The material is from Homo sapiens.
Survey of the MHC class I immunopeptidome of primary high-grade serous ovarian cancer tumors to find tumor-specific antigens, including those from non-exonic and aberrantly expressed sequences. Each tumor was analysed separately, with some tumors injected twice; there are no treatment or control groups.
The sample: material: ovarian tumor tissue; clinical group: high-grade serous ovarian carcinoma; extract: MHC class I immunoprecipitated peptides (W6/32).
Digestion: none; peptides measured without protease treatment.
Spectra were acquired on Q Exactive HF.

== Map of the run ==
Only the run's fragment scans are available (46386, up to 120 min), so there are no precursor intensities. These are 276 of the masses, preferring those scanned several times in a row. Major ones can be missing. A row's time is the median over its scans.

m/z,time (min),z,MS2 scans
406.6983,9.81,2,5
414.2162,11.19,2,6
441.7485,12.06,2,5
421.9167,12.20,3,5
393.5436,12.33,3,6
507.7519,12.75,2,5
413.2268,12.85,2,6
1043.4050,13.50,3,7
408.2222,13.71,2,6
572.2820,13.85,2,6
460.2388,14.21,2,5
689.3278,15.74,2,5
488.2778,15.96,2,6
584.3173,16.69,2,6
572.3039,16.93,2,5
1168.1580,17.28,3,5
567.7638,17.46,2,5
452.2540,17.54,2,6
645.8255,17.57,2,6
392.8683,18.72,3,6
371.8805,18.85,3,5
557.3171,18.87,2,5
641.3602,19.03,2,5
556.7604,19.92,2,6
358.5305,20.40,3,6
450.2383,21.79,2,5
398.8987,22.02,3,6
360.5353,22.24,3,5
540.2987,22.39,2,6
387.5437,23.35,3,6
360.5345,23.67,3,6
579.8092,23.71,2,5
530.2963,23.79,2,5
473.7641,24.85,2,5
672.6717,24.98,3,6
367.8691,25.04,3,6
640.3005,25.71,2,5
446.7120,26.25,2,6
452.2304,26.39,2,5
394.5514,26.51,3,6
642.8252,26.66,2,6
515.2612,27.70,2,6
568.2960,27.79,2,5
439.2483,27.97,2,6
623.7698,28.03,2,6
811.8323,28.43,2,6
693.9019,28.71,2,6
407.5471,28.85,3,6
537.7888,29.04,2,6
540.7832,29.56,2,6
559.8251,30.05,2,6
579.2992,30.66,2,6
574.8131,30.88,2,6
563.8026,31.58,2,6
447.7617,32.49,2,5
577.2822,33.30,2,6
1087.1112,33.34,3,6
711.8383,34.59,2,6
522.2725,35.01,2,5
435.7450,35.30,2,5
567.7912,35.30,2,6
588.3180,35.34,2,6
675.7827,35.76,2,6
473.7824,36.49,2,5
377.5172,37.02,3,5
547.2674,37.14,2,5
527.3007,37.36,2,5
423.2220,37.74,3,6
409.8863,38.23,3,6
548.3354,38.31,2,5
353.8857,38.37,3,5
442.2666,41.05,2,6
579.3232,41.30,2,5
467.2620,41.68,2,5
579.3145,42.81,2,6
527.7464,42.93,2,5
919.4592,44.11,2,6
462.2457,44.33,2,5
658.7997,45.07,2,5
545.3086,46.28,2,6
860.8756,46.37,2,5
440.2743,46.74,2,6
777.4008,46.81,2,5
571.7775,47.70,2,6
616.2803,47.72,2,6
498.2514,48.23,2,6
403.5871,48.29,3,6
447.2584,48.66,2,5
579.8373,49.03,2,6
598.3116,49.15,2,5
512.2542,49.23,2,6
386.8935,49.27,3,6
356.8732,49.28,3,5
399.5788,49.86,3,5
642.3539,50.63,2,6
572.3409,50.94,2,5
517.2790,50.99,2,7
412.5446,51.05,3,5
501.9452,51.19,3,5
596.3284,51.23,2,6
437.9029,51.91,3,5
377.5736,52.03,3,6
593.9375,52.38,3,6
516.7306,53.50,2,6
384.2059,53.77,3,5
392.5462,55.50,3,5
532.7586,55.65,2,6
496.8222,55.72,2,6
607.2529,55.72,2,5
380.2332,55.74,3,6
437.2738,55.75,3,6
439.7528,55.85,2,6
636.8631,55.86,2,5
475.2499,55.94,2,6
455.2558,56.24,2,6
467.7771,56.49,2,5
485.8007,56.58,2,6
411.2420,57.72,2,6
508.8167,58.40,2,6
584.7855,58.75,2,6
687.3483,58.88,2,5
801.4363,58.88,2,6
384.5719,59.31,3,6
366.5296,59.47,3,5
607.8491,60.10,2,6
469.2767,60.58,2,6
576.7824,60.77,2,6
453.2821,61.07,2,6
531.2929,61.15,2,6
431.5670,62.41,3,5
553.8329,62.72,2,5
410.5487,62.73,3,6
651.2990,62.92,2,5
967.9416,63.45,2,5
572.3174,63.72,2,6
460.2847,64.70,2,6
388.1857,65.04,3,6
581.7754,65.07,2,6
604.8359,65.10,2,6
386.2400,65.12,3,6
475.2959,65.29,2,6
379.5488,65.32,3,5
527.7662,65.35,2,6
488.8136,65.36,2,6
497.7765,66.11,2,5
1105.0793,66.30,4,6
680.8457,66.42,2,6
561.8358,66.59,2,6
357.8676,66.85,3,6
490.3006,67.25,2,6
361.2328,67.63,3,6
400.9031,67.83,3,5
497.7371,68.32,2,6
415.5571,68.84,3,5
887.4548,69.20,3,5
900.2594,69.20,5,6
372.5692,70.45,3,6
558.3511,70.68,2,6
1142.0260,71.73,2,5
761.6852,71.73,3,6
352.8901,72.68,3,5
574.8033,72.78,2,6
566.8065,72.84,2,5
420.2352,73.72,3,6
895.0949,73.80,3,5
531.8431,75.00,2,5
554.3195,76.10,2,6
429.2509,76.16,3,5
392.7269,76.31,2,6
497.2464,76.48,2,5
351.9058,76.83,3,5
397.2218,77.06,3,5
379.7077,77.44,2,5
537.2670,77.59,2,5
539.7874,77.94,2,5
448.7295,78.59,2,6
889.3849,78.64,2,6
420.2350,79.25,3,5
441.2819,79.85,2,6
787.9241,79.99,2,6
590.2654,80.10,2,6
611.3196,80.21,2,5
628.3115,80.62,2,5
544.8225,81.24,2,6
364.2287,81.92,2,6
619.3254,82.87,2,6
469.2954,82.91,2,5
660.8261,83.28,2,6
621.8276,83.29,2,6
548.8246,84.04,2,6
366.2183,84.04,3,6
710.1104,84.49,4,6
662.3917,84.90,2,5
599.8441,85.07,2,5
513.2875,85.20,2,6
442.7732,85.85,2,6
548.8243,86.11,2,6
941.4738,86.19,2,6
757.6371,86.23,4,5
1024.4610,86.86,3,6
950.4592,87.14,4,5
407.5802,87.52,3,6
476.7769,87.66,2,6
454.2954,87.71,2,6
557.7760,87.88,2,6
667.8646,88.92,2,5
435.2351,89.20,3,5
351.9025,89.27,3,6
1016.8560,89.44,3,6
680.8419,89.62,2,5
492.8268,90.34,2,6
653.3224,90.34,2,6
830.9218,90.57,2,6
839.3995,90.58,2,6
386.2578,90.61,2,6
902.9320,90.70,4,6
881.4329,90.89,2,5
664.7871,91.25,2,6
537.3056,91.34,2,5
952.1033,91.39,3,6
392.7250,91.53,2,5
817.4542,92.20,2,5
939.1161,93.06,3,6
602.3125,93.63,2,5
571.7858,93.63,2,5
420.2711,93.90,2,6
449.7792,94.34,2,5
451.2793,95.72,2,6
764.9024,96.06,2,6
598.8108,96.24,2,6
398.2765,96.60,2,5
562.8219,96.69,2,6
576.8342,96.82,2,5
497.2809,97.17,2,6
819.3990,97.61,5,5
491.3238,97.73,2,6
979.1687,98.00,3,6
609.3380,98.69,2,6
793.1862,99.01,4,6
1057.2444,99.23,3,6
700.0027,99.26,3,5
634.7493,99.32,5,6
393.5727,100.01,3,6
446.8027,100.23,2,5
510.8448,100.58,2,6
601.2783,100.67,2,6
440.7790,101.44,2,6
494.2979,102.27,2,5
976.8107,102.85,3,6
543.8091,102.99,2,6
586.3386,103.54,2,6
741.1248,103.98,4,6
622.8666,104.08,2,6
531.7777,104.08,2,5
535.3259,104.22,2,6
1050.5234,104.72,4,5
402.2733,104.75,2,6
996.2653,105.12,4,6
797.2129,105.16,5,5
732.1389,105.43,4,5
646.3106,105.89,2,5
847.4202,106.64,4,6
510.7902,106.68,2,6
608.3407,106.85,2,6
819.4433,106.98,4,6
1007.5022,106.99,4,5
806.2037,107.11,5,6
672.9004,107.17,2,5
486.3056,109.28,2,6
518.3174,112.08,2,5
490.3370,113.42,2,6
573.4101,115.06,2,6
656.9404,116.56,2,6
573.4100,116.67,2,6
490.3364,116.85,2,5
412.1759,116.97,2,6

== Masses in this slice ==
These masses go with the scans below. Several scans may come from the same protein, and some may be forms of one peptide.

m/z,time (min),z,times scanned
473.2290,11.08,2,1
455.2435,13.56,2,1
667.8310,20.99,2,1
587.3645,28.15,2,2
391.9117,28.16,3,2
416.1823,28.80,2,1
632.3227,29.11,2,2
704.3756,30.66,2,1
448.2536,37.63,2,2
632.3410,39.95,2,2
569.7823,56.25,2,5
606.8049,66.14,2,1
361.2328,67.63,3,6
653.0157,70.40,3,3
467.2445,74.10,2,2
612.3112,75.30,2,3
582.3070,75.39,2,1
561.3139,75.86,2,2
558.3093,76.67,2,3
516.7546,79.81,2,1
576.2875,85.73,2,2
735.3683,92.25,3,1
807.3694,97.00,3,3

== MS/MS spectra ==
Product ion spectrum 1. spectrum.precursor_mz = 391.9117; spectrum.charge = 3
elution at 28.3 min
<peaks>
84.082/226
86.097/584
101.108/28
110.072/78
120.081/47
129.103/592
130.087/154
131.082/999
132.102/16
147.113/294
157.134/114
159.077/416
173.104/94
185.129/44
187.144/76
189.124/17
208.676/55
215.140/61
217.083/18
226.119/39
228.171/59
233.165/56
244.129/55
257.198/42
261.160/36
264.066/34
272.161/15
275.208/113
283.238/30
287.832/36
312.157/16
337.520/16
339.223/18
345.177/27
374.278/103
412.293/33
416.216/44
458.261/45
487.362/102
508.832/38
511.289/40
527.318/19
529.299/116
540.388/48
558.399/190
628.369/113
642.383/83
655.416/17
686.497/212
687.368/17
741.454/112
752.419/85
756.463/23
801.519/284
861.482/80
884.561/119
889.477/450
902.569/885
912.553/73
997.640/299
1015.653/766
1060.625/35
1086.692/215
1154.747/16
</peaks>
Explained peaks: 84.082 -> imm K-NH3, 86.097 -> imm L/I, 101.108 -> imm K, 129.103 -> y1-H2O, 130.087 -> y1-NH3, 131.082 -> a2, 147.113 -> y1, 157.134 -> int. AL-CO, 159.077 -> b2, 185.129 -> int. AL, 187.144 -> int. LT-CO, 215.140 -> int. LT, 217.083 -> int. TD, 228.171 -> int. VK, 244.129 -> int. DK, 257.198 -> y2-H2O, 272.161 -> b3, 275.208 -> y2, 339.223 -> y9+++, 345.177 -> int. TDK, 374.278 -> y3, 412.293 -> int. KAIV, 416.216 -> int. TDKA, 458.261 -> int. LTDK, 487.362 -> y4, 558.399 -> y5, 686.497 -> y6, 687.368 -> b7, 801.519 -> y7, 884.561 -> y8-H2O, 902.569 -> y8, 997.640 -> y9-H2O, 1015.653 -> y9, 1086.692 -> y10
Proposed sequence: SALTDKAIVKK
Confidence: 99%
Close rivals: nothing close

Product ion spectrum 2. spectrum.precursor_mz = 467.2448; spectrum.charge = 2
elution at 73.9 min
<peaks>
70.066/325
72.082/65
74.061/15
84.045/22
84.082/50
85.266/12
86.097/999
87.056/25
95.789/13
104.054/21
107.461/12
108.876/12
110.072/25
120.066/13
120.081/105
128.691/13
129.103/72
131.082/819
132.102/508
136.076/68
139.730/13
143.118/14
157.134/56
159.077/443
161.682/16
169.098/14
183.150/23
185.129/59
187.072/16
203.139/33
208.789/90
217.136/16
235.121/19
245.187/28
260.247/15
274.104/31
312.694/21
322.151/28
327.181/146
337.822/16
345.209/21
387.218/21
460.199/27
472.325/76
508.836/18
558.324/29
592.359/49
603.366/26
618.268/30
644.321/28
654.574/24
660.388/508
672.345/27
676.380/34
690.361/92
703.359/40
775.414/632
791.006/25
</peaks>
Explained peaks: 86.097 -> imm L/I, 104.054 -> imm M, 131.082 -> a2, 132.102 -> y1, 159.077 -> b2, 185.129 -> y2-H2O, 187.072 -> int. AD, 203.139 -> y2, 274.104 -> b3, 460.199 -> int. DGMR, 472.325 -> y4, 603.366 -> y5, 618.268 -> b6, 660.388 -> y6, 775.414 -> y7
Proposed sequence: SADGMRLAL
Confidence: 99%
Close rivals: nothing close

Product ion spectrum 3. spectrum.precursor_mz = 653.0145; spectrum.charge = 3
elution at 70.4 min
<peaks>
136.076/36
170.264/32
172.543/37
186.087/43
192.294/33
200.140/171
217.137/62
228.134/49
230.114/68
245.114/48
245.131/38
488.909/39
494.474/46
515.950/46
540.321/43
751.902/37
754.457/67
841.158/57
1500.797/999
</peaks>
Explained peaks: no ion series assigned
Proposed sequence: unidentified

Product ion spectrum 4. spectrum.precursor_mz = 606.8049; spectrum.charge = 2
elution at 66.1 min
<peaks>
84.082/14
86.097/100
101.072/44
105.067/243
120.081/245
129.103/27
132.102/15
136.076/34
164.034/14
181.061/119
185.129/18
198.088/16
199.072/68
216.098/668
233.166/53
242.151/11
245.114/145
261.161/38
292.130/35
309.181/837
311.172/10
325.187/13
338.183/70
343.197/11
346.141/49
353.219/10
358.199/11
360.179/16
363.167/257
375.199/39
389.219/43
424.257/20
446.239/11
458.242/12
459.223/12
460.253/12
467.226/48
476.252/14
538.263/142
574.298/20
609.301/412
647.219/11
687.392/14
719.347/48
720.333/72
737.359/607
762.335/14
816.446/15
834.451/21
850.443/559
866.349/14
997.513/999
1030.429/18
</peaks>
Explained peaks: 86.097 -> imm L/I, 101.072 -> imm Q, 120.081 -> imm F, 136.076 -> imm Y, 198.088 -> b2-H2O, 199.072 -> b2-NH3, 216.098 -> b2, 233.166 -> int. FL-CO, 242.151 -> int. LQ, 261.161 -> int. FL, 338.183 -> y2, 346.141 -> b3-NH3, 360.179 -> y6-H2O++, 363.167 -> b3, 389.219 -> int. QFL, 458.242 -> b4-H2O, 459.223 -> b4-NH3, 460.253 -> int. FLQA, 467.226 -> y3, 476.252 -> b4, 538.263 -> y4, 609.301 -> y5, 719.347 -> y6-H2O, 720.333 -> y6-NH3, 737.359 -> y6, 850.443 -> y7, 997.513 -> y8
Proposed sequence: SQFLQAAERY
Confidence: 99%
Close rivals: nothing close

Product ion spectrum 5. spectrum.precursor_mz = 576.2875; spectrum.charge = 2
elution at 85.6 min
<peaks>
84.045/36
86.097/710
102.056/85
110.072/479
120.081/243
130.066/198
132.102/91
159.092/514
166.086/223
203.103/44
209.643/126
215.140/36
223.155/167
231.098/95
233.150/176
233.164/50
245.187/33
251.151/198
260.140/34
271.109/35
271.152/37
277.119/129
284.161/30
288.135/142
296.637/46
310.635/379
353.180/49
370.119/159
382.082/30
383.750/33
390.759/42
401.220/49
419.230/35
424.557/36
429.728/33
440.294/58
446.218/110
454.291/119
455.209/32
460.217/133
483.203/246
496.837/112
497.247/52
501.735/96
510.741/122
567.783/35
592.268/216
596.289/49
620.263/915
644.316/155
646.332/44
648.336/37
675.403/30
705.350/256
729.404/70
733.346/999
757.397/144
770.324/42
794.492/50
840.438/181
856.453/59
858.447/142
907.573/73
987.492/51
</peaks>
Explained peaks: 84.045 -> imm E-H2O, 86.097 -> imm L/I, 102.056 -> imm E, 110.072 -> imm H, 132.102 -> y1, 159.092 -> imm W, 215.140 -> y2-H2O, 223.155 -> a2, 233.150 -> y2, 251.151 -> b2, 260.140 -> int. WT-CO, 288.135 -> int. WT, 310.635 -> b5++, 370.119 -> int. CEH, 401.220 -> y3-H2O, 419.230 -> y3, 455.209 -> a4, 460.217 -> b7++, 483.203 -> b4, 501.735 -> b8-H2O++, 510.741 -> b8++, 592.268 -> a5, 620.263 -> b5, 705.350 -> a6, 733.346 -> b6
Proposed sequence: HLCEHIWTL
Confidence: 99%
Close rivals: nothing close

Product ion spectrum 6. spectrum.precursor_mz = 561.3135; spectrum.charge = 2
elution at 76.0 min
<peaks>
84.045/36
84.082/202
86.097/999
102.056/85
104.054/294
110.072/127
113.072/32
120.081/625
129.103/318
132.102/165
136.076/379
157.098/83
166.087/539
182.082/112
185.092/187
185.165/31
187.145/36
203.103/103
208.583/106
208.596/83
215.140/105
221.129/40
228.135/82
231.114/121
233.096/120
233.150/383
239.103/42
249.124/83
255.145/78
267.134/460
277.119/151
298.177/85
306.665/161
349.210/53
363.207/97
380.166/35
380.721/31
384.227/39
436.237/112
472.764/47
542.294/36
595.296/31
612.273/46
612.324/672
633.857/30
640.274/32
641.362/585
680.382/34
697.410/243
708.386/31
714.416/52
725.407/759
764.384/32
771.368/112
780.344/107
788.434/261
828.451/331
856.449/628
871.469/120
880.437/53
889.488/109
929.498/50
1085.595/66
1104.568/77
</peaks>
Explained peaks: 84.082 -> imm K-NH3, 86.097 -> imm L/I, 120.081 -> imm F, 132.102 -> y1, 157.098 -> a2, 185.092 -> b2, 215.140 -> y2-H2O, 233.150 -> y2, 384.227 -> b4, 436.237 -> b9-H2O++, 542.294 -> b6, 641.362 -> b7, 788.434 -> b8, 871.469 -> b9-H2O, 889.488 -> b9
Proposed sequence: SPKATGVFTTL
Confidence: 99%
Close rivals: nothing close

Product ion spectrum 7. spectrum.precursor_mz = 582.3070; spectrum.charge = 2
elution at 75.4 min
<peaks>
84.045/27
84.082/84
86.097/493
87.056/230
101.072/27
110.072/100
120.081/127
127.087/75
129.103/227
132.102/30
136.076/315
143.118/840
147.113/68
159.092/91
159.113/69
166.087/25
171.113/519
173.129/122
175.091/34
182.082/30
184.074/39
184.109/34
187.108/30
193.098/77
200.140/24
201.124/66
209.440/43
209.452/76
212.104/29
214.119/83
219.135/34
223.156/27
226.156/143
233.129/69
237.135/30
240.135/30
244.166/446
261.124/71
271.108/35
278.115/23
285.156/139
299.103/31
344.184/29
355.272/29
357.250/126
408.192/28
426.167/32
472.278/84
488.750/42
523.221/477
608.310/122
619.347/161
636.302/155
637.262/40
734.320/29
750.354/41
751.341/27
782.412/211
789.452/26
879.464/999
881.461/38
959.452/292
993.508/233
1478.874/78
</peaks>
Explained peaks: 84.082 -> imm K-NH3, 86.097 -> imm L/I, 87.056 -> imm N, 120.081 -> imm F, 129.103 -> y1-H2O, 136.076 -> imm Y, 143.118 -> a2, 147.113 -> y1, 171.113 -> b2, 184.109 -> int. NP-CO, 212.104 -> int. NP, 214.119 -> int. VN, 226.156 -> y2-H2O, 233.129 -> int. PY-CO, 244.166 -> y2, 261.124 -> int. PY, 285.156 -> b3, 357.250 -> y3, 408.192 -> int. PYF, 426.167 -> int. YFD, 472.278 -> y4, 523.221 -> int. PYFD, 619.347 -> y5, 636.302 -> int. PYFDI, 782.412 -> y6, 879.464 -> y7, 993.508 -> y8
Proposed sequence: AVNPYFDIPK
Confidence: 99%
Close rivals: nothing close

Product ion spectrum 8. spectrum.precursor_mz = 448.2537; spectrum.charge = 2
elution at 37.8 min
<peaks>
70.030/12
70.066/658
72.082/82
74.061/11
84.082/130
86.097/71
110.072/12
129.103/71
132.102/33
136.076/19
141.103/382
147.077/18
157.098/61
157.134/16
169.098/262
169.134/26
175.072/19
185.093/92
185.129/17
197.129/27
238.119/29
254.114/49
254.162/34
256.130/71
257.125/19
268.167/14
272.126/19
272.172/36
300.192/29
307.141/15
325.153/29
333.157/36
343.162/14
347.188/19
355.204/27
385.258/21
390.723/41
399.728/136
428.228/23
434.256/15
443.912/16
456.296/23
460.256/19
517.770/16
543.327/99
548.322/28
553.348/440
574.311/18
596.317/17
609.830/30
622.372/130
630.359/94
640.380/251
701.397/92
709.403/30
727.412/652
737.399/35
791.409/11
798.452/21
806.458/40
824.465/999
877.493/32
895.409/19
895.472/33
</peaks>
Explained peaks: 70.066 -> imm P, 86.097 -> imm L/I, 132.102 -> y1, 141.103 -> a2, 147.077 -> int. SS-CO, 157.098 -> int. PS-CO, 169.098 -> b2, 175.072 -> int. SS, 185.093 -> int. PS, 185.129 -> y2-H2O, 238.119 -> b3-H2O, 254.114 -> int. PSS-H2O, 254.162 -> int. PR, 256.130 -> b3, 272.126 -> int. PSS, 300.192 -> y3, 325.153 -> b4-H2O, 343.162 -> b4, 347.188 -> b7++, 355.204 -> y7-H2O++, 428.228 -> int. SSPR, 456.296 -> y4, 553.348 -> y5, 596.317 -> b6, 622.372 -> y6-H2O, 640.380 -> y6, 709.403 -> y7-H2O, 727.412 -> y7, 806.458 -> y8-H2O, 824.465 -> y8
Proposed sequence: APSSPRPAL
Confidence: 99%
Close rivals: nothing close

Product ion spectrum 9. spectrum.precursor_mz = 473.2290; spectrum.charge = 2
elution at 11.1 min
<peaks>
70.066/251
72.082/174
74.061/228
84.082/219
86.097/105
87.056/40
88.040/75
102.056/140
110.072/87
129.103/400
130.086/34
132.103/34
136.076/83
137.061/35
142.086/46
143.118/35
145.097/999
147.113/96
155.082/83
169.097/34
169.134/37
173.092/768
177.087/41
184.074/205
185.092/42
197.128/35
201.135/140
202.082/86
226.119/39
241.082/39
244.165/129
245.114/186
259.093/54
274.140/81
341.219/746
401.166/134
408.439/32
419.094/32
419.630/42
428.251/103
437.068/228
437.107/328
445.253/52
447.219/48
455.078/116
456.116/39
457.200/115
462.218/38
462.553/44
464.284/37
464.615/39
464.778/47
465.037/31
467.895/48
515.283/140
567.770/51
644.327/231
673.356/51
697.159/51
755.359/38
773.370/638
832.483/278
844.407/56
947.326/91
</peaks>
Explained peaks: 70.066 -> imm P, 74.061 -> a1, 84.082 -> imm K-NH3, 102.056 -> imm E, 129.103 -> y1-H2O, 130.086 -> y1-NH3, 145.097 -> a2, 147.113 -> y1, 155.082 -> b2-H2O, 173.092 -> b2, 185.092 -> int. SP, 241.082 -> int. EE-H2O, 244.165 -> y2, 259.093 -> int. EE, 274.140 -> a3, 341.219 -> y3, 401.166 -> int. ESSP, 428.251 -> y4, 515.283 -> y5, 644.327 -> y6, 755.359 -> y7-H2O, 773.370 -> y7, 844.407 -> y8
Proposed sequence: TAEESSPPK
Confidence: 99%
Close rivals: nothing close

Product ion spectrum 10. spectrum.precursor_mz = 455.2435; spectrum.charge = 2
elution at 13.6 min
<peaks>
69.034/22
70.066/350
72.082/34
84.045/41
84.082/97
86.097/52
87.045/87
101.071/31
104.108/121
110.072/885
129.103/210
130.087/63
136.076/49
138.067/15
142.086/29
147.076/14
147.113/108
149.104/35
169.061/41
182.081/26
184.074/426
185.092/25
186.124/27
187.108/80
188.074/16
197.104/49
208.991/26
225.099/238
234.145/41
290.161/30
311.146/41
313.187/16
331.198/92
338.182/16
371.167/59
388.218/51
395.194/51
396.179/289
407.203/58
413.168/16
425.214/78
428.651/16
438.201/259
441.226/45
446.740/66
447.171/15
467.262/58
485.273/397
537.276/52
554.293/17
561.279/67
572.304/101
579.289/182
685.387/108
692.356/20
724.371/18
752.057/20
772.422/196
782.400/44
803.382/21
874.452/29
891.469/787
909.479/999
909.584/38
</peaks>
Explained peaks: 70.066 -> imm P, 84.082 -> imm K-NH3, 86.097 -> imm L/I, 110.072 -> imm H, 129.103 -> y1-H2O, 130.087 -> y1-NH3, 147.113 -> y1, 185.092 -> int. SP, 197.104 -> a2, 225.099 -> b2, 234.145 -> y2, 313.187 -> y3-H2O, 331.198 -> y3, 338.182 -> b3, 388.218 -> y4, 407.203 -> b4-H2O, 425.214 -> b4, 467.262 -> y5-H2O, 485.273 -> y5, 554.293 -> y6-H2O, 561.279 -> b6-H2O, 572.304 -> y6, 579.289 -> b6, 685.387 -> y7, 772.422 -> y8, 909.479 -> precursor
Proposed sequence: HSLSPGPSK
Confidence: 99%
Close rivals: nothing close

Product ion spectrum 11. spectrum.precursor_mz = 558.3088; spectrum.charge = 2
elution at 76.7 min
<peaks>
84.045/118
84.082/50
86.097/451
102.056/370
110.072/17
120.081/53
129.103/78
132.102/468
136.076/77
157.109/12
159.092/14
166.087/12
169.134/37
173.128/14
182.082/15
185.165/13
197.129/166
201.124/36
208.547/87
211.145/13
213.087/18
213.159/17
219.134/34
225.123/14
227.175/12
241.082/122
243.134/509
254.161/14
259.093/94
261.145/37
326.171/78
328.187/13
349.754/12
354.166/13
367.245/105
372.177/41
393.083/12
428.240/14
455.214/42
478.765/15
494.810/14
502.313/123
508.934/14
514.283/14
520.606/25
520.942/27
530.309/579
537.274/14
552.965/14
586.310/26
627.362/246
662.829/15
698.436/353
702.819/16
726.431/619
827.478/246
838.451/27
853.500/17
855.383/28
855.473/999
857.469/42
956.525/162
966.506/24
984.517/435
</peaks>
Explained peaks: 84.045 -> imm E-H2O, 86.097 -> imm L/I, 102.056 -> imm E, 132.102 -> y1, 136.076 -> imm Y, 169.134 -> int. PV-CO, 197.129 -> int. PV, 211.145 -> int. PI, 241.082 -> int. EE-H2O, 243.134 -> y2-H2O, 254.161 -> b2, 259.093 -> int. EE, 261.145 -> y2, 326.171 -> int. PVE, 367.245 -> b3, 372.177 -> y3-H2O, 428.240 -> b7++, 455.214 -> int. PVEE, 502.313 -> a4, 530.309 -> b4, 586.310 -> y5, 627.362 -> b5, 698.436 -> a6, 726.431 -> b6, 827.478 -> a7, 838.451 -> b7-NH3, 855.473 -> b7, 956.525 -> a8, 966.506 -> b8-H2O, 984.517 -> b8
Proposed sequence: RPIYPVEEL
Confidence: 99%
Close rivals: nothing close

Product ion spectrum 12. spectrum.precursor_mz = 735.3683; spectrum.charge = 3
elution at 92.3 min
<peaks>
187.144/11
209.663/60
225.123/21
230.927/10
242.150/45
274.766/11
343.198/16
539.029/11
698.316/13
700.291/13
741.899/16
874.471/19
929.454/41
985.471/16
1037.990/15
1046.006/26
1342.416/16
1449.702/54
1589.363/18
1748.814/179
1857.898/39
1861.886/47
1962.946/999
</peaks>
Explained peaks: 225.123 -> b2-NH3, 242.150 -> b2, 343.198 -> b3, 1046.006 -> y18++, 1449.702 -> y12, 1748.814 -> y15, 1861.886 -> y16, 1962.946 -> y17
Proposed sequence: IQTLPSDLRRSVLEDMEDS
Confidence: 90%
Close rivals: nothing close

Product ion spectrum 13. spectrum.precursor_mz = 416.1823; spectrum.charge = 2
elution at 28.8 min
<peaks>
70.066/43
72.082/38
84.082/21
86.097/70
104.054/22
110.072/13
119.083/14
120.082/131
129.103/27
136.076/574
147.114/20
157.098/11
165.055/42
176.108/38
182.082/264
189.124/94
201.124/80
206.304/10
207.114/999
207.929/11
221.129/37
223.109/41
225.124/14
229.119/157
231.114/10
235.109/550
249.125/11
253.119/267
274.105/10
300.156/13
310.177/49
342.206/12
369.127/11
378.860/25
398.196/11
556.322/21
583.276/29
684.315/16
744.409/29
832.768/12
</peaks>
Explained peaks: no ion series assigned
Proposed sequence: no confident match

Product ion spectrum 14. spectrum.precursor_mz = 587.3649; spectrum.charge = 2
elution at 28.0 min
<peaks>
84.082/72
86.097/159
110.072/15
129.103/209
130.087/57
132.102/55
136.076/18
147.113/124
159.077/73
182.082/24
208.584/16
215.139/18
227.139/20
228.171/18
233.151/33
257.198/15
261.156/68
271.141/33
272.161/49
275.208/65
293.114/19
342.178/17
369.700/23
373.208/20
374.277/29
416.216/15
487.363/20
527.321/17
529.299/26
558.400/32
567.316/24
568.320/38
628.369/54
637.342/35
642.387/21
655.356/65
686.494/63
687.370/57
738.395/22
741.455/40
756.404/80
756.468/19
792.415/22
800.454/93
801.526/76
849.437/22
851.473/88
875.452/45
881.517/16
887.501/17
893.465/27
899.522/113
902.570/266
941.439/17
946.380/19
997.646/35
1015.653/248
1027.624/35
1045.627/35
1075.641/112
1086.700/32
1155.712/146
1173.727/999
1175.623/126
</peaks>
Same neutral mass as scan 1, in a different charge state and at about the same time. The peaks in common include scan 1's y3, y4, y5, y6, y7, y8, y9 and y10.
Explained peaks: 84.082 -> imm K-NH3, 86.097 -> imm L/I, 129.103 -> y1-H2O, 130.087 -> y1-NH3, 147.113 -> y1, 159.077 -> b2, 257.198 -> y2-H2O, 272.161 -> b3, 275.208 -> y2, 373.208 -> b4, 374.277 -> y3, 416.216 -> int. TDKA, 487.363 -> y4, 558.400 -> y5, 686.494 -> y6, 687.370 -> b7, 800.454 -> b8, 801.526 -> y7, 881.517 -> b9-H2O, 899.522 -> b9, 902.570 -> y8, 997.646 -> y9-H2O, 1015.653 -> y9, 1027.624 -> b10, 1086.700 -> y10, 1173.727 -> precursor
Proposed sequence: SALTDKAIVKK
Confidence: 99%
Close rivals: nothing close

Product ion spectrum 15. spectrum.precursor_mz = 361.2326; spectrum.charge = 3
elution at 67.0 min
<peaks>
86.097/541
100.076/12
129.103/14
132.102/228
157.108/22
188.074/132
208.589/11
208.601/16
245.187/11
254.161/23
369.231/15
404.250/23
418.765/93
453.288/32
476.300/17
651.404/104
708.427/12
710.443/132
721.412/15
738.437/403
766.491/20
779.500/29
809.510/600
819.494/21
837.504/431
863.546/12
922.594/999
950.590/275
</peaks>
Explained peaks: 86.097 -> imm L/I, 132.102 -> y1, 245.187 -> y2, 254.161 -> b2, 651.404 -> b5, 710.443 -> a6, 721.412 -> b6-NH3, 738.437 -> b6, 809.510 -> a7, 819.494 -> b7-H2O, 837.504 -> b7, 922.594 -> a8, 950.590 -> b8
Proposed sequence: RPQLRSVLL
Confidence: 99%
Close rivals: nothing close

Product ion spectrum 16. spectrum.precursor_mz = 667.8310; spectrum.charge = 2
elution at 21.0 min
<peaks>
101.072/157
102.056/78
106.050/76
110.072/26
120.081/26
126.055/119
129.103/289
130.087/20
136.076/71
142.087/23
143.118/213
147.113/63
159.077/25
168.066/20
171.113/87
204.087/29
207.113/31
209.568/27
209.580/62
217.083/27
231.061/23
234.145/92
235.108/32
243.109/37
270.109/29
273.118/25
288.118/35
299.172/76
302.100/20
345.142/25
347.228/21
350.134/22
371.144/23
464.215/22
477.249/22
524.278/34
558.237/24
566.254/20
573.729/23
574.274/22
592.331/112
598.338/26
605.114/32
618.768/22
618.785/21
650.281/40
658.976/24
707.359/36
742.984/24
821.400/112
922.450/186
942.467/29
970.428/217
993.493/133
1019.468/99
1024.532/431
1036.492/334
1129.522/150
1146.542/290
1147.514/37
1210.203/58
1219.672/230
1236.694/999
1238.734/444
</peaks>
Explained peaks: 101.072 -> imm Q, 129.103 -> y1-H2O, 130.087 -> y1-NH3, 143.118 -> a2, 147.113 -> y1, 171.113 -> b2, 234.145 -> y2, 299.172 -> b3, 347.228 -> y3, 592.331 -> y6, 707.359 -> y7, 821.400 -> y8, 922.450 -> y9, 970.428 -> b10-H2O, 1019.468 -> y10-NH3, 1036.492 -> y10, 1146.542 -> y11-H2O, 1147.514 -> y11-NH3
Proposed sequence: AVQNTNDSSALSK
Confidence: 99%
Close rivals: nothing close

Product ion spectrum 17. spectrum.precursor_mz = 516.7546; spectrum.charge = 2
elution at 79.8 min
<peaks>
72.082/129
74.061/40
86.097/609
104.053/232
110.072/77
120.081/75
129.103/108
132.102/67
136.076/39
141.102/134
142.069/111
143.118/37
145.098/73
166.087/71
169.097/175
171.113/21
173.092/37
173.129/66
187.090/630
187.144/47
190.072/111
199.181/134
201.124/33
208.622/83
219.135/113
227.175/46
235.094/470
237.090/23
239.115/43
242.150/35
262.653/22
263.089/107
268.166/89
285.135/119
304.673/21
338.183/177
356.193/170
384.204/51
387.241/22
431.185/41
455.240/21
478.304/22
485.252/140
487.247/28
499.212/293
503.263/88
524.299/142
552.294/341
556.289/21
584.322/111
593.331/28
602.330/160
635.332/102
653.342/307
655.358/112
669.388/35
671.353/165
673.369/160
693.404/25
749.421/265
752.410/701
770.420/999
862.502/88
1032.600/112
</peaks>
Explained peaks: 72.082 -> imm V, 74.061 -> imm T, 104.053 -> imm M, 110.072 -> imm H, 120.081 -> imm F, 141.102 -> int. PA-CO, 143.118 -> int. AV-CO, 169.097 -> int. PA, 171.113 -> int. AV, 201.124 -> y2-H2O, 219.135 -> y2, 235.094 -> a2, 239.115 -> int. HT, 263.089 -> b2, 268.166 -> int. PAV, 285.135 -> int. FH, 338.183 -> y3-H2O, 356.193 -> y3, 384.204 -> int. VFH, 455.240 -> int. AVFH, 485.252 -> y4-H2O, 503.263 -> y4, 552.294 -> int. PAVFH, 584.322 -> y5-H2O, 602.330 -> y5, 653.342 -> int. PAVFHT, 655.358 -> y6-H2O, 673.369 -> y6, 752.410 -> y7-H2O, 770.420 -> y7
Proposed sequence: MMPAVFHTV
Confidence: 99%
Close rivals: nothing close

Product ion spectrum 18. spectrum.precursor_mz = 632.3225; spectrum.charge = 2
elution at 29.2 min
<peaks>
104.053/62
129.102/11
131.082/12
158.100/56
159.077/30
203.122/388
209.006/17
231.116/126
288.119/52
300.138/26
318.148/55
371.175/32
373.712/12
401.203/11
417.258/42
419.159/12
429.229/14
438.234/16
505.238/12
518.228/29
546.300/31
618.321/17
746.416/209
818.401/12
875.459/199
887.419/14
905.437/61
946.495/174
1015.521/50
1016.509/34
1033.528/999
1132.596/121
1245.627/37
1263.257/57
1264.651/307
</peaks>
Explained peaks: 104.053 -> imm M, 129.102 -> y1-H2O, 131.082 -> int. SA-CO, 159.077 -> int. SA, 203.122 -> a2, 231.116 -> b2, 288.119 -> int. SAE, 300.138 -> b3-H2O, 318.148 -> b3, 371.175 -> b4-H2O, 373.712 -> y6++, 401.203 -> int. SAEI, 417.258 -> y3, 429.229 -> y7-H2O++, 438.234 -> y7++, 518.228 -> b5, 546.300 -> y4, 746.416 -> y6, 875.459 -> y7, 946.495 -> y8, 1015.521 -> y9-H2O, 1016.509 -> y9-NH3, 1033.528 -> y9, 1132.596 -> y10
Proposed sequence: MVSAEISENRK
Confidence: 99%
Close rivals: nothing close

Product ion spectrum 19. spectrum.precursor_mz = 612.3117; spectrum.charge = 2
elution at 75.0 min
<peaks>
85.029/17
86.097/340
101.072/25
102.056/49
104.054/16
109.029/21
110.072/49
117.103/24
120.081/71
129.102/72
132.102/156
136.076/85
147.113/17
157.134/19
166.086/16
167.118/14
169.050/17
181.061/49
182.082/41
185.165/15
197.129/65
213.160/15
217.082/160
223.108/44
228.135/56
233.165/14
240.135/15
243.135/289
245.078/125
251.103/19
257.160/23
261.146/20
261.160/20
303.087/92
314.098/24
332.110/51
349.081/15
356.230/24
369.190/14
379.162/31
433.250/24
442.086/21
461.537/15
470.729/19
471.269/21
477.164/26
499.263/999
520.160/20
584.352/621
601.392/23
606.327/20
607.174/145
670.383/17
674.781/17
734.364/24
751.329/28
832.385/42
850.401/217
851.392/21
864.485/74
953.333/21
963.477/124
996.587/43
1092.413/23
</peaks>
Explained peaks: 86.097 -> imm L/I, 101.072 -> imm Q, 102.056 -> imm E, 132.102 -> y1, 136.076 -> imm Y, 217.082 -> a2, 243.135 -> y2-H2O, 245.078 -> b2, 261.146 -> y2, 314.098 -> b3-H2O, 332.110 -> b3, 356.230 -> int. QKV, 379.162 -> int. SYQ, 477.164 -> b4-H2O, 601.392 -> y5, 751.329 -> b6, 832.385 -> b7-H2O, 850.401 -> b7, 963.477 -> b8
Proposed sequence: DESYQKVIEL
Confidence: 99%
Close rivals: nothing close

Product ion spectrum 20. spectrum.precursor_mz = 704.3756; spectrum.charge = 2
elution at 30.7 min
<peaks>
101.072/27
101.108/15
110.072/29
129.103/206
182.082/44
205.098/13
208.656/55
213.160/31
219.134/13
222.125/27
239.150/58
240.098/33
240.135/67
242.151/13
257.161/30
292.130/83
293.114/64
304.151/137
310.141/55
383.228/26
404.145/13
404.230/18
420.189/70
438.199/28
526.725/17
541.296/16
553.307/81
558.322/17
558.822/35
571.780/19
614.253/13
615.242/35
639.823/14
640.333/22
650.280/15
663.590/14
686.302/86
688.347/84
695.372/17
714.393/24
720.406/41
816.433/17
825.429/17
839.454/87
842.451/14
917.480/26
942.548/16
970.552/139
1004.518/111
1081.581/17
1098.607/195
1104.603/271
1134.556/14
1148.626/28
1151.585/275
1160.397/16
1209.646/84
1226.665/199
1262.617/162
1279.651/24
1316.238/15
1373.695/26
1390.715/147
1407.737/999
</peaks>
Explained peaks: 101.072 -> imm Q, 101.108 -> a1, 110.072 -> imm H, 182.082 -> y1, 239.150 -> b2-H2O, 240.135 -> b2-NH3, 242.151 -> int. IQ, 257.161 -> b2, 292.130 -> y2-H2O, 293.114 -> y2-NH3, 310.141 -> y2, 404.230 -> b3, 420.189 -> y3-H2O, 438.199 -> y3, 541.296 -> b9-NH3++, 640.333 -> y10++, 688.347 -> y5, 695.372 -> precursor-H2O++, 720.406 -> b6, 816.433 -> y6, 839.454 -> b7-H2O, 917.480 -> y7, 942.548 -> a8, 970.552 -> b8, 1004.518 -> y8, 1081.581 -> b9-NH3, 1098.607 -> b9, 1134.556 -> y9-NH3, 1151.585 -> y9, 1209.646 -> b10-NH3, 1226.665 -> b10, 1262.617 -> y10-NH3, 1279.651 -> y10, 1407.737 -> precursor
Proposed sequence: KQFSTKHIQQY
Confidence: 99%
Close rivals: nothing close

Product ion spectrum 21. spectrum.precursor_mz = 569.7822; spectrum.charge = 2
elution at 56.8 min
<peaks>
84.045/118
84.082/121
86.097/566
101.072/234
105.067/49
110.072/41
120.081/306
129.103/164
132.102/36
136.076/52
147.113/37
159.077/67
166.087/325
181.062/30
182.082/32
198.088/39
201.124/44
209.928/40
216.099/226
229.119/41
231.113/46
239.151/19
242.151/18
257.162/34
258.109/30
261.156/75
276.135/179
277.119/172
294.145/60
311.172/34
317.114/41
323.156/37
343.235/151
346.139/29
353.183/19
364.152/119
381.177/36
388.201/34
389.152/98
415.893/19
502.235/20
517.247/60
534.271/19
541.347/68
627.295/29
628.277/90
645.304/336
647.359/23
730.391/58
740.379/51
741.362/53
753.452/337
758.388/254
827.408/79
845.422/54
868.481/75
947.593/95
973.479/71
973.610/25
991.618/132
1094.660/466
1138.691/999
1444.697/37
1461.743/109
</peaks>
Explained peaks: 84.045 -> imm E-H2O, 84.082 -> imm K-NH3, 86.097 -> imm L/I, 101.072 -> imm Q, 120.081 -> imm F, 166.087 -> y1, 239.151 -> b2-H2O, 257.162 -> b2, 276.135 -> y2-H2O, 277.119 -> y2-NH3, 294.145 -> y2, 323.156 -> b5++, 364.152 -> y3-NH3, 381.177 -> y3, 388.201 -> b3, 389.152 -> int. QME, 502.235 -> int. MEQI, 517.247 -> b4, 627.295 -> b5-H2O, 628.277 -> b5-NH3, 645.304 -> b5, 730.391 -> a6, 740.379 -> b6-H2O, 741.362 -> b6-NH3, 758.388 -> b6, 827.408 -> b7-H2O, 845.422 -> b7, 973.479 -> b8
Proposed sequence: KQMEQISQF
Confidence: 99%
Close rivals: nothing close

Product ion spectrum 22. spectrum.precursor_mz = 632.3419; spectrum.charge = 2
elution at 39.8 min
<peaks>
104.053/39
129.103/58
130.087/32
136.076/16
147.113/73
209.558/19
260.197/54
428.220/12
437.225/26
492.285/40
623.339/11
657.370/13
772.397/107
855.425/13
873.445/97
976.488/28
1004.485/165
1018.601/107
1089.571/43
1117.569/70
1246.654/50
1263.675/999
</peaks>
Explained peaks: 104.053 -> imm M, 129.103 -> y1-H2O, 130.087 -> y1-NH3, 147.113 -> y1, 260.197 -> y2, 428.220 -> b8-H2O++, 437.225 -> b8++, 492.285 -> y4, 623.339 -> precursor-H2O++, 657.370 -> b6, 772.397 -> b7, 855.425 -> b8-H2O, 873.445 -> b8, 976.488 -> a9, 1004.485 -> b9, 1089.571 -> y10-H2O, 1117.569 -> b10, 1263.675 -> precursor
Proposed sequence: RTLTGQDTMLK
Confidence: 99%
Close rivals: nothing close

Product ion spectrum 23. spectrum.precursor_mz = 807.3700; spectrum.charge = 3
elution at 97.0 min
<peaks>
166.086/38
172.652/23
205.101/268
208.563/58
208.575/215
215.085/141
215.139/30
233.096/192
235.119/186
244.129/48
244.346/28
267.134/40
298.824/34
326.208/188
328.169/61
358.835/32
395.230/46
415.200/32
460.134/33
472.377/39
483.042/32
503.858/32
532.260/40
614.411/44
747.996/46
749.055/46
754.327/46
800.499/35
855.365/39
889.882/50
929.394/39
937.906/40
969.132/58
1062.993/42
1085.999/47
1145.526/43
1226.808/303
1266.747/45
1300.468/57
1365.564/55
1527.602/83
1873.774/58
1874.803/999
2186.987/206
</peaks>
Explained peaks: 166.086 -> y1, 205.101 -> a2, 215.085 -> b2-H2O, 215.139 -> int. TL, 233.096 -> b2, 235.119 -> int. PH, 244.129 -> int. DK, 267.134 -> y2, 328.169 -> b3-H2O, 395.230 -> y3, 415.200 -> b4-H2O, 460.134 -> int. NDDD, 754.327 -> y6, 929.394 -> y16-NH3++, 937.906 -> y16++, 1085.999 -> y19-NH3++, 1527.602 -> y13, 1874.803 -> y16
Proposed sequence: MTLSIPHINLSNDDDDEDKTF
Confidence: 90%
Close rivals: nothing close

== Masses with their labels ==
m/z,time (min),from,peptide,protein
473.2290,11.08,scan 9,TAEESSPPK,SETD2
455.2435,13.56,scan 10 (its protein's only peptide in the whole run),HSLSPGPSK,PIM1 (rests on one peptide)
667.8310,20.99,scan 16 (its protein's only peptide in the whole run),AVQNTNDSSALSK,LCMT2 (rests on one peptide)
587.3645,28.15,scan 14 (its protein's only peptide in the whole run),SALTDKAIVKK,PLAAT3 (rests on one peptide)
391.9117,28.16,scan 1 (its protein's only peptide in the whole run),SALTDKAIVKK,PLAAT3 (rests on one peptide)
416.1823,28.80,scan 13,not assigned,-
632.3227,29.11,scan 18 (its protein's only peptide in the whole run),MVSAEISENRK,SDE2 (rests on one peptide)
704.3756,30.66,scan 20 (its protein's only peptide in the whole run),KQFSTKHIQQY,SLFN13 (rests on one peptide)
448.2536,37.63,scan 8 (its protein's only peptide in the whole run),APSSPRPAL,ICAM1 (rests on one peptide)
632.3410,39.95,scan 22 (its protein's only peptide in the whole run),RTLTGQDTMLK,KCTD13 (rests on one peptide)
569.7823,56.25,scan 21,KQMEQISQF,TAGLN2 (or a close relative)
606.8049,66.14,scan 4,SQFLQAAERY,TAGLN2
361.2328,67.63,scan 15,RPQLRSVLL,ISOC2
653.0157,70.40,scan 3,not assigned,-
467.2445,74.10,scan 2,SADGMRLAL,LARS1
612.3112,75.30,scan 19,DESYQKVIEL,PBK
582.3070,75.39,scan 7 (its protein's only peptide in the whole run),AVNPYFDIPK,MYO6 (rests on one peptide)
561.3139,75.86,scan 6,SPKATGVFTTL,FN1
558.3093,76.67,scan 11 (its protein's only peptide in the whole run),RPIYPVEEL,IFT57 (rests on one peptide)
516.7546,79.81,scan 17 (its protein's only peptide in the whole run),MMPAVFHTV,RB1CC1 (rests on one peptide)
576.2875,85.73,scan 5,HLCEHIWTL,LARS1
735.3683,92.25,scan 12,IQTLPSDLRRSVLEDMEDS,HUWE1
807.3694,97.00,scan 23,MTLSIPHINLSNDDDDEDKTF,PBK

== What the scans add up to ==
- Scans 2 and 5: 2 peptides of Leucine--tRNA ligase, cytoplasmic (LARS1, Q9P2J5). These scans cover residues 735-743 and 865-873 of its 1176 residues.
- Scans 4 and 21: 2 peptides of Transgelin-2 (TAGLN2, P37802). These scans cover residues 88-103 of its 199 residues. 1 of the peptides could also come from a close relative.
- Scans 19 and 23: 2 peptides of Lymphokine-activated killer T-cell-originated protein kinase (PBK, Q96KB5). These scans cover residues 241-261 and 287-296 of its 322 residues.